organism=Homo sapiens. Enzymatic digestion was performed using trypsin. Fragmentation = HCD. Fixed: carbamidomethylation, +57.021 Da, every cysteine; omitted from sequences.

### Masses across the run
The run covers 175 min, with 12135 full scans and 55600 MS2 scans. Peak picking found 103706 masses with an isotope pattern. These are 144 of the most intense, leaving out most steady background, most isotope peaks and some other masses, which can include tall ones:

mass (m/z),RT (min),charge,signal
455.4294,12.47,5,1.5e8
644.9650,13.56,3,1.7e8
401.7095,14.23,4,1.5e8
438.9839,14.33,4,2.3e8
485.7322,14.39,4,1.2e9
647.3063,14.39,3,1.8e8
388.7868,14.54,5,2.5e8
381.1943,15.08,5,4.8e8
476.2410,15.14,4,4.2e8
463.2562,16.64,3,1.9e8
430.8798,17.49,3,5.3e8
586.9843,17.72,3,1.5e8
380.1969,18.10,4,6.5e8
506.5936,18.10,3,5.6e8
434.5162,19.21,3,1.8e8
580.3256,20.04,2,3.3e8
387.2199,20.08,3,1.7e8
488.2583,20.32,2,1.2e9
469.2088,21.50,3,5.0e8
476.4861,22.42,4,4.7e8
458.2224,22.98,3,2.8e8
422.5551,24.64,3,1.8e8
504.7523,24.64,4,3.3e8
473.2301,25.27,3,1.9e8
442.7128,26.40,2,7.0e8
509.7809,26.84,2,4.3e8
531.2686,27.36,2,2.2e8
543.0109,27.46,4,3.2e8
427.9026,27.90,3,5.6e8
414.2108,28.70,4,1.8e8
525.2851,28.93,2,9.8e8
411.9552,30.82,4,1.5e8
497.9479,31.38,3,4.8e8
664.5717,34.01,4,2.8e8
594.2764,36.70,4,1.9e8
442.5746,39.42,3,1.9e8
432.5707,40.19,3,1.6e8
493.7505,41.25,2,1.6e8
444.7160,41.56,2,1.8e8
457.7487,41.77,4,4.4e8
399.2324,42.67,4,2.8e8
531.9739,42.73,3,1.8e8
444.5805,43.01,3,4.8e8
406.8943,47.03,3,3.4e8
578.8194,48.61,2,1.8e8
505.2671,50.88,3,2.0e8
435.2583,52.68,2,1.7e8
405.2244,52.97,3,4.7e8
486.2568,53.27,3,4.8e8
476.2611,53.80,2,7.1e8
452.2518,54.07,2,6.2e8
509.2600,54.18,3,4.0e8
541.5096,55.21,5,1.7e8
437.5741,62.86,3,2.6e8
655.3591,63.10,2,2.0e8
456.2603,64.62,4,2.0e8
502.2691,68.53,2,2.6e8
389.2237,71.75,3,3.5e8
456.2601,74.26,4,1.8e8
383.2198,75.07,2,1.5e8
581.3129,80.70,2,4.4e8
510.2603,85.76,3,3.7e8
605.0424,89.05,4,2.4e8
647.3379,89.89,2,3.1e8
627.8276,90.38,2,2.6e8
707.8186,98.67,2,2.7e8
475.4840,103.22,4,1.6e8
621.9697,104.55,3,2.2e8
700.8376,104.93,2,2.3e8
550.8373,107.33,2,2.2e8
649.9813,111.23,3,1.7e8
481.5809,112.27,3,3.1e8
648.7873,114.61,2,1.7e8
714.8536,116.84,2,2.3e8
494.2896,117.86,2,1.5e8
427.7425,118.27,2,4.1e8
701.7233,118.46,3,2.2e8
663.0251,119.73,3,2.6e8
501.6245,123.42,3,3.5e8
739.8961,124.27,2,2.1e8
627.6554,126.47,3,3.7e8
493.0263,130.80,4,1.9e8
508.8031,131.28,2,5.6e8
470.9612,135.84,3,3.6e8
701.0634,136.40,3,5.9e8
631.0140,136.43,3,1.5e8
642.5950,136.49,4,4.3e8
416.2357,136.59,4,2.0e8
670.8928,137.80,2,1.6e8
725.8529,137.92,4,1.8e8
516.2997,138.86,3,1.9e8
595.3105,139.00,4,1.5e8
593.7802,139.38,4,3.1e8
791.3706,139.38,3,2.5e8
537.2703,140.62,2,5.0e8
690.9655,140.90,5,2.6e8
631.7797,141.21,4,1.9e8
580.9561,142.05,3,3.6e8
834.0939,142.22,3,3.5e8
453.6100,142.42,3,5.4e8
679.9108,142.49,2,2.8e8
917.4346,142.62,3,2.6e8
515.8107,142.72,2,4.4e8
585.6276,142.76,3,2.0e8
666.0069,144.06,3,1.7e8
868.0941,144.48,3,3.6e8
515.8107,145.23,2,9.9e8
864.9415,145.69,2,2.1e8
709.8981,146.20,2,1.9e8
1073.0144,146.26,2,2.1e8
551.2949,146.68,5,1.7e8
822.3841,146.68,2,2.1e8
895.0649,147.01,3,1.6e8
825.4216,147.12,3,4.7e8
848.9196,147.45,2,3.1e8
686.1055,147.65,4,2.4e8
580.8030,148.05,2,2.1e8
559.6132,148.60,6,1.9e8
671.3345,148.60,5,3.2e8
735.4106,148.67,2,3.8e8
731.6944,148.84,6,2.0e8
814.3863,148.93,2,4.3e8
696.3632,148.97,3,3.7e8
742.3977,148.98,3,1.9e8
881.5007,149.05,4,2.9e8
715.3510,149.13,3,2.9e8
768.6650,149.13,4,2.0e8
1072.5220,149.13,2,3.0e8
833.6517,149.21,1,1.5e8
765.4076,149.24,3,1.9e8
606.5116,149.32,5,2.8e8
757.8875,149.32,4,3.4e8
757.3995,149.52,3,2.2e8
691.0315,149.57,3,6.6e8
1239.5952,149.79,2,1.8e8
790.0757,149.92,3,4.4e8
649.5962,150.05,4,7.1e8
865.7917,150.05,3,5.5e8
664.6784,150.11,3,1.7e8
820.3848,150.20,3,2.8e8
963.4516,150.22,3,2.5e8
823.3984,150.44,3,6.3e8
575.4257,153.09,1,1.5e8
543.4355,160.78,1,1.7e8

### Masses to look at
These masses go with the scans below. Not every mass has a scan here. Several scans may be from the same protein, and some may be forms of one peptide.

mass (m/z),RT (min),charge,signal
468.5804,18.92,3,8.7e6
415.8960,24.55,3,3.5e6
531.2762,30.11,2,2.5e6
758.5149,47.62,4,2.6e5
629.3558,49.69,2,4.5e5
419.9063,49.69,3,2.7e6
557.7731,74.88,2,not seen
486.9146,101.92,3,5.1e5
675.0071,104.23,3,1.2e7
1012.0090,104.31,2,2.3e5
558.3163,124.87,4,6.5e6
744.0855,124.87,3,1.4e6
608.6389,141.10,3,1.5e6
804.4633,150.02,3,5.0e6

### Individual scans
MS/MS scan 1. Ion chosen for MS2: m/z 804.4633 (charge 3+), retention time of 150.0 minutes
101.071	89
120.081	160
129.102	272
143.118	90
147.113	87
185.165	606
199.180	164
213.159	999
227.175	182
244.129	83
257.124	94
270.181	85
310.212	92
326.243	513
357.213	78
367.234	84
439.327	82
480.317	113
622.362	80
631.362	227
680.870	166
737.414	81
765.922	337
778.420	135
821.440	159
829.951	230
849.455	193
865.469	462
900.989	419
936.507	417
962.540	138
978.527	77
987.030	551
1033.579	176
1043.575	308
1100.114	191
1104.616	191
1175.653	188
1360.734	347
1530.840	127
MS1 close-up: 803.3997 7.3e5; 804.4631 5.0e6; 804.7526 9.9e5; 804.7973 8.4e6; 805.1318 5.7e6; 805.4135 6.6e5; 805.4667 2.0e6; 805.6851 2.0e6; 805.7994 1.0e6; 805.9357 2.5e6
Plausible peptides: {"VIILTAAAQGIGQAAALAFAREGAK": 0.99}
Source protein: Dehydrogenase/reductase SDR family member 6 (BDH2, Q9BUT1)
Labelled peaks:
101.071	89	imm. Q
120.081	160	imm. F
129.102	272	y1-H2O
143.118	90	n/a
147.113	87	y1
185.165	606	a2
199.180	164	int II-CO
213.159	999	b2
227.175	182	int II
244.129	83	int TAA
257.124	94	int AQG
270.181	85	n/a
310.212	92	n/a
326.243	513	b3
357.213	78	int LTAA
367.234	84	n/a
439.327	82	b4
480.317	113	n/a
622.362	80	n/a
631.362	227	n/a
680.870	166	y14++
737.414	81	y15++
765.922	337	y16++
778.420	135	y7
821.440	159	y17-NH3++
829.951	230	y17++
849.455	193	y8
865.469	462	y18++
900.989	419	y19++
936.507	417	y20++
962.540	138	y9
978.527	77	n/a
987.030	551	y21++
1033.579	176	y10
1043.575	308	y22++
1100.114	191	y23++
1104.616	191	y11
1175.653	188	y12
1360.734	347	y14
1530.840	127	y16

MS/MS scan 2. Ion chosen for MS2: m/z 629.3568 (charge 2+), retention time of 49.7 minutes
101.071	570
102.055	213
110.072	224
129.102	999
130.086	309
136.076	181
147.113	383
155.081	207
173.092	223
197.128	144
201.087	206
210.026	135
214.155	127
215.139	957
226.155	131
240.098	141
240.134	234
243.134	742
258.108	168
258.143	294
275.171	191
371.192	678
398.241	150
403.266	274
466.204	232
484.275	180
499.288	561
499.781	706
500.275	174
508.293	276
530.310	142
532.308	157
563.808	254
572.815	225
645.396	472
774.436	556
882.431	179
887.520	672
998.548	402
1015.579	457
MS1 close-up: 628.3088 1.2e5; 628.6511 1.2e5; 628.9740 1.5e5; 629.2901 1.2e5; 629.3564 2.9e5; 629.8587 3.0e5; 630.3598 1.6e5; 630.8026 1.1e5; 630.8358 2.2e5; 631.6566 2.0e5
Plausible peptides: {"LEQLELEKQK": 0.99}
Source protein: Protein FAM107B (FAM107B, Q9H098)
Labelled peaks:
101.071	570	imm. Q
102.055	213	imm. E
110.072	224	n/a
129.102	999	y1-H2O
130.086	309	y1-NH3
136.076	181	n/a
147.113	383	y1
155.081	207	n/a
173.092	223	n/a
197.128	144	n/a
201.087	206	n/a
210.026	135	n/a
214.155	127	n/a
215.139	957	a2
226.155	131	n/a
240.098	141	int EQ-H2O
240.134	234	n/a
243.134	742	b2
258.108	168	int EQ
258.143	294	y2-NH3
275.171	191	y2
371.192	678	b3
398.241	150	n/a
403.266	274	y3
466.204	232	n/a
484.275	180	b4
499.288	561	y8-H2O++
499.781	706	y8-NH3++
500.275	174	int ELEK
508.293	276	y8++
530.310	142	n/a
532.308	157	y4
563.808	254	y9-H2O++
572.815	225	y9++
645.396	472	y5
774.436	556	y6
882.431	179	n/a
887.520	672	y7
998.548	402	y8-NH3
1015.579	457	y8

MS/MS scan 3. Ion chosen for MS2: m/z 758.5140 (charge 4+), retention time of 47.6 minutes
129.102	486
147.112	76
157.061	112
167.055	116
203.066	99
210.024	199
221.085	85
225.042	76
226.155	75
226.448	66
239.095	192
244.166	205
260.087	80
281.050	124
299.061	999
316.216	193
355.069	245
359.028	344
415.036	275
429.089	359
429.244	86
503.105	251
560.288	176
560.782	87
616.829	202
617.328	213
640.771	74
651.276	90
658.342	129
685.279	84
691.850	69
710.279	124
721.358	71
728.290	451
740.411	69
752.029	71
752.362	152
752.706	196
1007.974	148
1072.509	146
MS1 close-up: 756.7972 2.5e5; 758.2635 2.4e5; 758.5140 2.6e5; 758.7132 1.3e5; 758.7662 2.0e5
Plausible peptides: no confident match

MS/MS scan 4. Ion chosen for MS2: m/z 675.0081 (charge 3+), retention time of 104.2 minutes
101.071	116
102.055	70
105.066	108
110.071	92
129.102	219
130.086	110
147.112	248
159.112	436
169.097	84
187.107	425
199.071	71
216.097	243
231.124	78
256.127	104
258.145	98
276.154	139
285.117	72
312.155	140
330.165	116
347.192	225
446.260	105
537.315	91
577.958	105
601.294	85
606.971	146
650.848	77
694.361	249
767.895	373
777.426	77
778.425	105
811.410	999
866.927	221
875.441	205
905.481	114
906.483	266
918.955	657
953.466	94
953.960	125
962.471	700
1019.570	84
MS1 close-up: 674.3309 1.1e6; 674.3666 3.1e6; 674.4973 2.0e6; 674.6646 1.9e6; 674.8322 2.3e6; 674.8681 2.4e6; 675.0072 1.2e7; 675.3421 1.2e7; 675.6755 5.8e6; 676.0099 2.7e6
Plausible peptides: {"VSSQSFSEIERQAQVAEK": 0.99}
Source protein: ADP-ribosylation factor GTPase-activating protein 2 (ARFGAP2, Q8N6H7)
Labelled peaks:
101.071	116	imm. Q
102.055	70	imm. E
105.066	108	n/a
110.071	92	n/a
129.102	219	y1-H2O
130.086	110	y1-NH3
147.112	248	y1
159.112	436	a2
169.097	84	b2-H2O
187.107	425	b2
199.071	71	n/a
216.097	243	int SQ
231.124	78	n/a
256.127	104	b3-H2O
258.145	98	y2-H2O
276.154	139	y2
285.117	72	n/a
312.155	140	n/a
330.165	116	y3-NH3
347.192	225	y3
446.260	105	y4
537.315	91	n/a
577.958	105	n/a
601.294	85	n/a
606.971	146	n/a
650.848	77	y11++
694.361	249	y12++
767.895	373	y13++
777.426	77	n/a
778.425	105	n/a
811.410	999	y14++
866.927	221	y15-NH3++
875.441	205	y15++
905.481	114	n/a
906.483	266	n/a
918.955	657	y16++
953.466	94	y17-H2O++
953.960	125	y17-NH3++
962.471	700	y17++
1019.570	84	n/a

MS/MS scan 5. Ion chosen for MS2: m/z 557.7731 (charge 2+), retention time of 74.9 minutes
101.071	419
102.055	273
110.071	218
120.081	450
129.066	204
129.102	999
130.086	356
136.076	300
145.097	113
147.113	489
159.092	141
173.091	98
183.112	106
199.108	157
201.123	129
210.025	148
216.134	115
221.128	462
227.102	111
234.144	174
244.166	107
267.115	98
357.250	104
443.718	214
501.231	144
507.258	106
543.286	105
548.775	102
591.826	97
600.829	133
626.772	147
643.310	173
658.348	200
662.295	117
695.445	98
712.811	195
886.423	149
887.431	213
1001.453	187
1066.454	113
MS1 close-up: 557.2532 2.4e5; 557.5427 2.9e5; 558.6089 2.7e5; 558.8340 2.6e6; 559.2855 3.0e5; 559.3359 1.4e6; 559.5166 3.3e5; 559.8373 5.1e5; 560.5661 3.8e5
Plausible peptides: {"LDDKDFFSK": 0.99}
Source protein: Copine-4 (CPNE4, Q96A23)
Labelled peaks:
101.071	419	n/a
102.055	273	n/a
110.071	218	n/a
120.081	450	imm. F
129.066	204	n/a
129.102	999	y1-H2O
130.086	356	y1-NH3
136.076	300	n/a
145.097	113	n/a
147.113	489	y1
159.092	141	n/a
173.091	98	n/a
183.112	106	n/a
199.108	157	n/a
201.123	129	a2
210.025	148	n/a
216.134	115	y2-H2O
221.128	462	n/a
227.102	111	n/a
234.144	174	y2
244.166	107	n/a
267.115	98	n/a
357.250	104	n/a
443.718	214	y7++
501.231	144	y8++
507.258	106	n/a
543.286	105	n/a
548.775	102	n/a
591.826	97	n/a
600.829	133	n/a
626.772	147	n/a
643.310	173	y5
658.348	200	n/a
662.295	117	n/a
695.445	98	n/a
712.811	195	n/a
886.423	149	y7
887.431	213	n/a
1001.453	187	y8
1066.454	113	n/a

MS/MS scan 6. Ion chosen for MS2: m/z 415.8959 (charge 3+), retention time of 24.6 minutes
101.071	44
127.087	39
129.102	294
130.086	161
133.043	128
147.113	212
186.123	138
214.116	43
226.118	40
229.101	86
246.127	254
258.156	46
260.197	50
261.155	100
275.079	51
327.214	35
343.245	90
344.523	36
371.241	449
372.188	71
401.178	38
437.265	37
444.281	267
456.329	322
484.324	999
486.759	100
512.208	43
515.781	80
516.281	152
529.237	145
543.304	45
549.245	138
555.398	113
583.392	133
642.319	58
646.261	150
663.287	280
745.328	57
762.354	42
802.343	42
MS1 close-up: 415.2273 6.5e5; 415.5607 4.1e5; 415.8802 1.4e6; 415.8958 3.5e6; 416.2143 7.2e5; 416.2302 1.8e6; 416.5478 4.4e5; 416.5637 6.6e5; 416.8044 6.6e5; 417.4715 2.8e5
Plausible peptides: {"RTLLVNCQNK": 0.99}
Source protein: TBC1 domain family member 15 (TBC1D15, Q8TC07)
Labelled peaks:
101.071	44	imm. Q
127.087	39	n/a
129.102	294	y1-H2O
130.086	161	y1-NH3
133.043	128	imm. C(cam)
147.113	212	y1
186.123	138	b3++
214.116	43	n/a
226.118	40	n/a
229.101	86	n/a
246.127	254	n/a
258.156	46	b2
260.197	50	n/a
261.155	100	y2
275.079	51	int NC
327.214	35	n/a
343.245	90	a3
344.523	36	n/a
371.241	449	b3
372.188	71	y3-NH3
401.178	38	n/a
437.265	37	n/a
444.281	267	n/a
456.329	322	a4
484.324	999	b4
486.759	100	n/a
512.208	43	n/a
515.781	80	n/a
516.281	152	n/a
529.237	145	n/a
543.304	45	n/a
549.245	138	y4
555.398	113	a5
583.392	133	b5
642.319	58	n/a
646.261	150	y5-NH3
663.287	280	y5
745.328	57	y6-NH3
762.354	42	y6
802.343	42	n/a

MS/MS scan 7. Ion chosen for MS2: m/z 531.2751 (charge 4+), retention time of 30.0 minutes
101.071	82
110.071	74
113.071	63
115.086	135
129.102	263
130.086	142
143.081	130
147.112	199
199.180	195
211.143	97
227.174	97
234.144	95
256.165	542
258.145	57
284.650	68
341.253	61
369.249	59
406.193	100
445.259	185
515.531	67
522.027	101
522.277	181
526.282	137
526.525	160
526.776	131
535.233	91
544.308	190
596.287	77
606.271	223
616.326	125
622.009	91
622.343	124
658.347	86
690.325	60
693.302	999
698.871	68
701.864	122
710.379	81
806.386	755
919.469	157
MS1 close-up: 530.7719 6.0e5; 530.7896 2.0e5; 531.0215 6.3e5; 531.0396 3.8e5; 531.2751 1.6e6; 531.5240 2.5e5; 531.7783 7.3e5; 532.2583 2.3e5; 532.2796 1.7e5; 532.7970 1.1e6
Plausible peptides: {"TSRNHQDLHRELLMNQK as its M+2 isotope": 0.60}
Source protein: Protein FAM107B (FAM107B, Q9H098), if the peptide is right
Labelled peaks:
101.071	82	imm. Q
110.071	74	imm. H
113.071	63	n/a
115.086	135	n/a
129.102	263	y1-H2O
130.086	142	y1-NH3
143.081	130	n/a
147.112	199	y1
199.180	195	n/a
211.143	97	n/a
227.174	97	n/a
234.144	95	n/a
256.165	542	n/a
258.145	57	y2-NH3
284.650	68	n/a
341.253	61	n/a
369.249	59	n/a
406.193	100	n/a
445.259	185	n/a
515.531	67	n/a
522.027	101	n/a
522.277	181	n/a
526.282	137	p-H2O++++
526.525	160	p-NH3++++
526.776	131	p-NH3++++ isotope
535.233	91	n/a
544.308	190	n/a
596.287	77	b5
606.271	223	n/a
616.326	125	n/a
622.009	91	n/a
622.343	124	n/a
658.347	86	n/a
690.325	60	n/a
693.302	999	n/a
698.871	68	y11++
701.864	122	n/a
710.379	81	n/a
806.386	755	n/a
919.469	157	n/a

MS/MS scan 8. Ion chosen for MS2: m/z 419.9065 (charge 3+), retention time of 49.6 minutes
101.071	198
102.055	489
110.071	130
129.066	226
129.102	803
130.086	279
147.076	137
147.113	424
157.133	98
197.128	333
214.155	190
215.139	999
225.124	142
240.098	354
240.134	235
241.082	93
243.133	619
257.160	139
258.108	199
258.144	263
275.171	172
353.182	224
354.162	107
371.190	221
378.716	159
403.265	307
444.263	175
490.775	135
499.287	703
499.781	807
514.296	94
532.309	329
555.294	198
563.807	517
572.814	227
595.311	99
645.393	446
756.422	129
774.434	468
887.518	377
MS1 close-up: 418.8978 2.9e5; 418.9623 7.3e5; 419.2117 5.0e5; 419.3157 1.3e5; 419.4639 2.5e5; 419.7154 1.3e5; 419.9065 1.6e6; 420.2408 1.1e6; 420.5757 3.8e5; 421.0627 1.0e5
The same neutral mass as scan 2, in a different charge state and at about the same time. Recurring here: that scan's y1, y2, y3, y4, y5, y6, y7 and y9++.
Plausible peptides: {"LEQLELEKQK": 0.99}
Source protein: Protein FAM107B (FAM107B, Q9H098)
Labelled peaks:
101.071	198	imm. Q
102.055	489	imm. E
110.071	130	n/a
129.066	226	n/a
129.102	803	y1-H2O
130.086	279	y1-NH3
147.076	137	n/a
147.113	424	y1
157.133	98	n/a
197.128	333	n/a
214.155	190	n/a
215.139	999	a2
225.124	142	b2-H2O
240.098	354	int EQ-H2O
240.134	235	n/a
241.082	93	n/a
243.133	619	b2
257.160	139	y2-H2O
258.108	199	int EQ
258.144	263	y2-NH3
275.171	172	y2
353.182	224	b3-H2O
354.162	107	b3-NH3
371.190	221	b3
378.716	159	y6-H2O++
403.265	307	y3
444.263	175	y7++
490.775	135	n/a
499.287	703	y8-H2O++
499.781	807	y8-NH3++
514.296	94	y4-H2O
532.309	329	y4
555.294	198	n/a
563.807	517	y9-H2O++
572.814	227	y9++
595.311	99	b5-H2O
645.393	446	y5
756.422	129	y6-H2O
774.434	468	y6
887.518	377	y7

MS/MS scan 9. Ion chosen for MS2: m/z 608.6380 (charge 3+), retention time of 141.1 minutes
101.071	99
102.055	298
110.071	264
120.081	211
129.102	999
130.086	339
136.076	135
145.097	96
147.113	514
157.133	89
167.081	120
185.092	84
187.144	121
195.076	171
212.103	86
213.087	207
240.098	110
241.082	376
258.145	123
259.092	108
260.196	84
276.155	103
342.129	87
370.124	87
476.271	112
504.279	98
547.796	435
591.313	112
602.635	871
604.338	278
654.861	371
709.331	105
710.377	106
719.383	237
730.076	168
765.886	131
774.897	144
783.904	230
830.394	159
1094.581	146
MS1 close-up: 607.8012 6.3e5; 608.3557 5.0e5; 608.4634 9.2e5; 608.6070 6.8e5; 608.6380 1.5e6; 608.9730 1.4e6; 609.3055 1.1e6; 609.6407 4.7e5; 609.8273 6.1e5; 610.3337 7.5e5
Plausible peptides: {"QEEETLSFIRDSLEK": 0.99}
Source protein: Exocyst complex component 7 (EXOC7, Q9UPT5)
Labelled peaks:
101.071	99	a1
102.055	298	imm. E
110.071	264	n/a
120.081	211	imm. F
129.102	999	y1-H2O
130.086	339	y1-NH3
136.076	135	n/a
145.097	96	n/a
147.113	514	y1
157.133	89	n/a
167.081	120	n/a
185.092	84	n/a
187.144	121	n/a
195.076	171	n/a
212.103	86	n/a
213.087	207	n/a
240.098	110	b2-H2O
241.082	376	b2-NH3
258.145	123	y2-H2O
259.092	108	int EE
260.196	84	n/a
276.155	103	y2
342.129	87	n/a
370.124	87	b3-NH3
476.271	112	y4
504.279	98	y8++
547.796	435	y9++
591.313	112	n/a
602.635	871	p-H2O+++
604.338	278	y10++
654.861	371	y11++
709.331	105	b12-H2O++
710.377	106	y12-H2O++
719.383	237	y12++
730.076	168	n/a
765.886	131	n/a
774.897	144	y13-H2O++
783.904	230	y13++
830.394	159	b14-H2O++
1094.581	146	y9

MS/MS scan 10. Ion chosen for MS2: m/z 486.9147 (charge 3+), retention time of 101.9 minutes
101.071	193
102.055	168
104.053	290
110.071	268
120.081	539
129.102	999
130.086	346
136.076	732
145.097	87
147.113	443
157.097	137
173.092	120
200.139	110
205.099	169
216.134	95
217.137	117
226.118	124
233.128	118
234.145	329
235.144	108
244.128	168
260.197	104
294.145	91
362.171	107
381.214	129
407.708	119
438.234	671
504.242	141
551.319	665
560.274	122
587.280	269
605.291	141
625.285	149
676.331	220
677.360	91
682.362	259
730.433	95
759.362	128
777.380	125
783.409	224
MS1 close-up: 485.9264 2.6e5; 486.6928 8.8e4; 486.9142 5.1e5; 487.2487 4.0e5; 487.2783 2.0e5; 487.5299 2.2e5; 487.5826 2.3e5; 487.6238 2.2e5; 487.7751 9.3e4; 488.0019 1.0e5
Plausible peptides: {"KDPYTATMIGFSK": 0.99}
Source protein: TBC1 domain family member 15 (TBC1D15, Q8TC07)
Labelled peaks:
101.071	193	n/a
102.055	168	n/a
104.053	290	imm. M
110.071	268	n/a
120.081	539	imm. F
129.102	999	y1-H2O
130.086	346	y1-NH3
136.076	732	imm. Y
145.097	87	int TA-CO
147.113	443	y1
157.097	137	n/a
173.092	120	int TA
200.139	110	n/a
205.099	169	int GF
216.134	95	a2
217.137	117	n/a
226.118	124	b2-H2O
233.128	118	n/a
234.145	329	y2
235.144	108	n/a
244.128	168	b2
260.197	104	n/a
294.145	91	b5-H2O++
362.171	107	int PYT
381.214	129	y3
407.708	119	n/a
438.234	671	y4
504.242	141	b4
551.319	665	y5
560.274	122	n/a
587.280	269	b5-H2O
605.291	141	b5
625.285	149	n/a
676.331	220	b6
677.360	91	n/a
682.362	259	y6
730.433	95	n/a
759.362	128	b7-H2O
777.380	125	b7
783.409	224	y7

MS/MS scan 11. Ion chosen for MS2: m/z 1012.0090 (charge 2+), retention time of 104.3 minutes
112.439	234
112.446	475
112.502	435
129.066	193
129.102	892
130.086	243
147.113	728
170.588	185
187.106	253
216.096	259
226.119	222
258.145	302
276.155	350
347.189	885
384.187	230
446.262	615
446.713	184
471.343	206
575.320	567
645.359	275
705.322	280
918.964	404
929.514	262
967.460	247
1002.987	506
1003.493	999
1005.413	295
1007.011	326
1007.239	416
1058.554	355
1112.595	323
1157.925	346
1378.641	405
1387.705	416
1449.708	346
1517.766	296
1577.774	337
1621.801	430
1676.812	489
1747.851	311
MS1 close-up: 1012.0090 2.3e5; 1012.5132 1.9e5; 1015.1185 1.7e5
Same neutral mass as scan 4, in a different charge state and at about the same time. The peaks in common include scan 4's b2, y1, y2, y3, y4 and y16++.
Plausible peptides: {"VSSQSFSEIERQAQVAEK": 0.99}
Source protein: ADP-ribosylation factor GTPase-activating protein 2 (ARFGAP2, Q8N6H7)
Labelled peaks:
112.439	234	n/a
112.446	475	n/a
112.502	435	n/a
129.066	193	n/a
129.102	892	y1-H2O
130.086	243	y1-NH3
147.113	728	y1
170.588	185	n/a
187.106	253	b2
216.096	259	int SQ
226.119	222	n/a
258.145	302	y2-H2O
276.155	350	y2
347.189	885	y3
384.187	230	b4-H2O
446.262	615	y4
446.713	184	n/a
471.343	206	n/a
575.320	567	n/a
645.359	275	y6
705.322	280	b7-H2O
918.964	404	y16++
929.514	262	y8
967.460	247	n/a
1002.987	506	p-H2O++
1003.493	999	p-NH3++
1005.413	295	n/a
1007.011	326	n/a
1007.239	416	n/a
1058.554	355	y9
1112.595	323	n/a
1157.925	346	n/a
1378.641	405	b12
1387.705	416	y12
1449.708	346	b13
1517.766	296	y13-NH3
1577.774	337	b14
1621.801	430	y14
1676.812	489	b15
1747.851	311	b16

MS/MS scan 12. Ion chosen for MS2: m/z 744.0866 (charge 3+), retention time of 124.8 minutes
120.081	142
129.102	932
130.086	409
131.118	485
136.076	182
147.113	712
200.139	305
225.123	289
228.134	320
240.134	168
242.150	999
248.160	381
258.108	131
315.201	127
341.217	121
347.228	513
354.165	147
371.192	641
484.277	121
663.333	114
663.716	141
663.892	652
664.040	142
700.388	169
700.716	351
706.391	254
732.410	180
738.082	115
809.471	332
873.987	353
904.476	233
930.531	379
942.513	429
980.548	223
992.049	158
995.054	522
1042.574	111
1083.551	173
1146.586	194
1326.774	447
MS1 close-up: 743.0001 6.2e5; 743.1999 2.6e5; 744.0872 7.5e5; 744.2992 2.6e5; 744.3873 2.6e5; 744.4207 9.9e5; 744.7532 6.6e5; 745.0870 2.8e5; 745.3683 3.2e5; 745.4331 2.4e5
Plausible peptides: {"LQELEKYPGIQTRVLDVTK": 0.90}
Source protein: Dehydrogenase/reductase SDR family member 6 (BDH2, Q9BUT1)
Labelled peaks:
120.081	142	n/a
129.102	932	y1-H2O
130.086	409	y1-NH3
131.118	485	n/a
136.076	182	imm. Y
147.113	712	y1
200.139	305	n/a
225.123	289	b2-NH3
228.134	320	n/a
240.134	168	n/a
242.150	999	b2
248.160	381	y2
258.108	131	int QE
315.201	127	n/a
341.217	121	n/a
347.228	513	y3
354.165	147	b3-NH3
371.192	641	b3
484.277	121	b4
663.333	114	n/a
663.716	141	n/a
663.892	652	y12++
664.040	142	n/a
700.388	169	n/a
700.716	351	n/a
706.391	254	y18+++
732.410	180	n/a
738.082	115	p-H2O+++
809.471	332	y14++
873.987	353	y15++
904.476	233	b7
930.531	379	y16++
942.513	429	b16++
980.548	223	n/a
992.049	158	b17++
995.054	522	y17++
1042.574	111	b18++
1083.551	173	n/a
1146.586	194	n/a
1326.774	447	y12

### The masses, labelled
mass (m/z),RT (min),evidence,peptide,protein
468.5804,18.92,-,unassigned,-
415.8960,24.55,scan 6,RTLLVNCQNK,TBC1D15
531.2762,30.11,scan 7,TSRNHQDLHRELLMNQK as its M+2 isotope (uncertain),"FAM107B, if the peptide is right"
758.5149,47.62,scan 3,unassigned,-
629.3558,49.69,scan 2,LEQLELEKQK,FAM107B
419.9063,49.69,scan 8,LEQLELEKQK,FAM107B
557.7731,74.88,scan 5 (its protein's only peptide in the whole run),LDDKDFFSK,CPNE4 (rests on one peptide)
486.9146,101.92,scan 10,KDPYTATMIGFSK,TBC1D15
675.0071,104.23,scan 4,VSSQSFSEIERQAQVAEK,ARFGAP2
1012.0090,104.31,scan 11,VSSQSFSEIERQAQVAEK,ARFGAP2
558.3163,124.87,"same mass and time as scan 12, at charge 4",LQELEKYPGIQTRVLDVTK,BDH2
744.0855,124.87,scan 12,LQELEKYPGIQTRVLDVTK,BDH2
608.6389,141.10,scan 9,QEEETLSFIRDSLEK,EXOC7
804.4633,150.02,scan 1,VIILTAAAQGIGQAAALAFAREGAK,BDH2

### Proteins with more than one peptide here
- Scans 1 and 12: 2 peptides of Dehydrogenase/reductase SDR family member 6 (BDH2, Q9BUT1). These scans cover residues 8-32 and 43-61 of its 245 residues.
- Scans 6 and 10: 2 peptides of TBC1 domain family member 15 (TBC1D15, Q8TC07). These scans cover residues 191-200 and 240-252 of its 691 residues.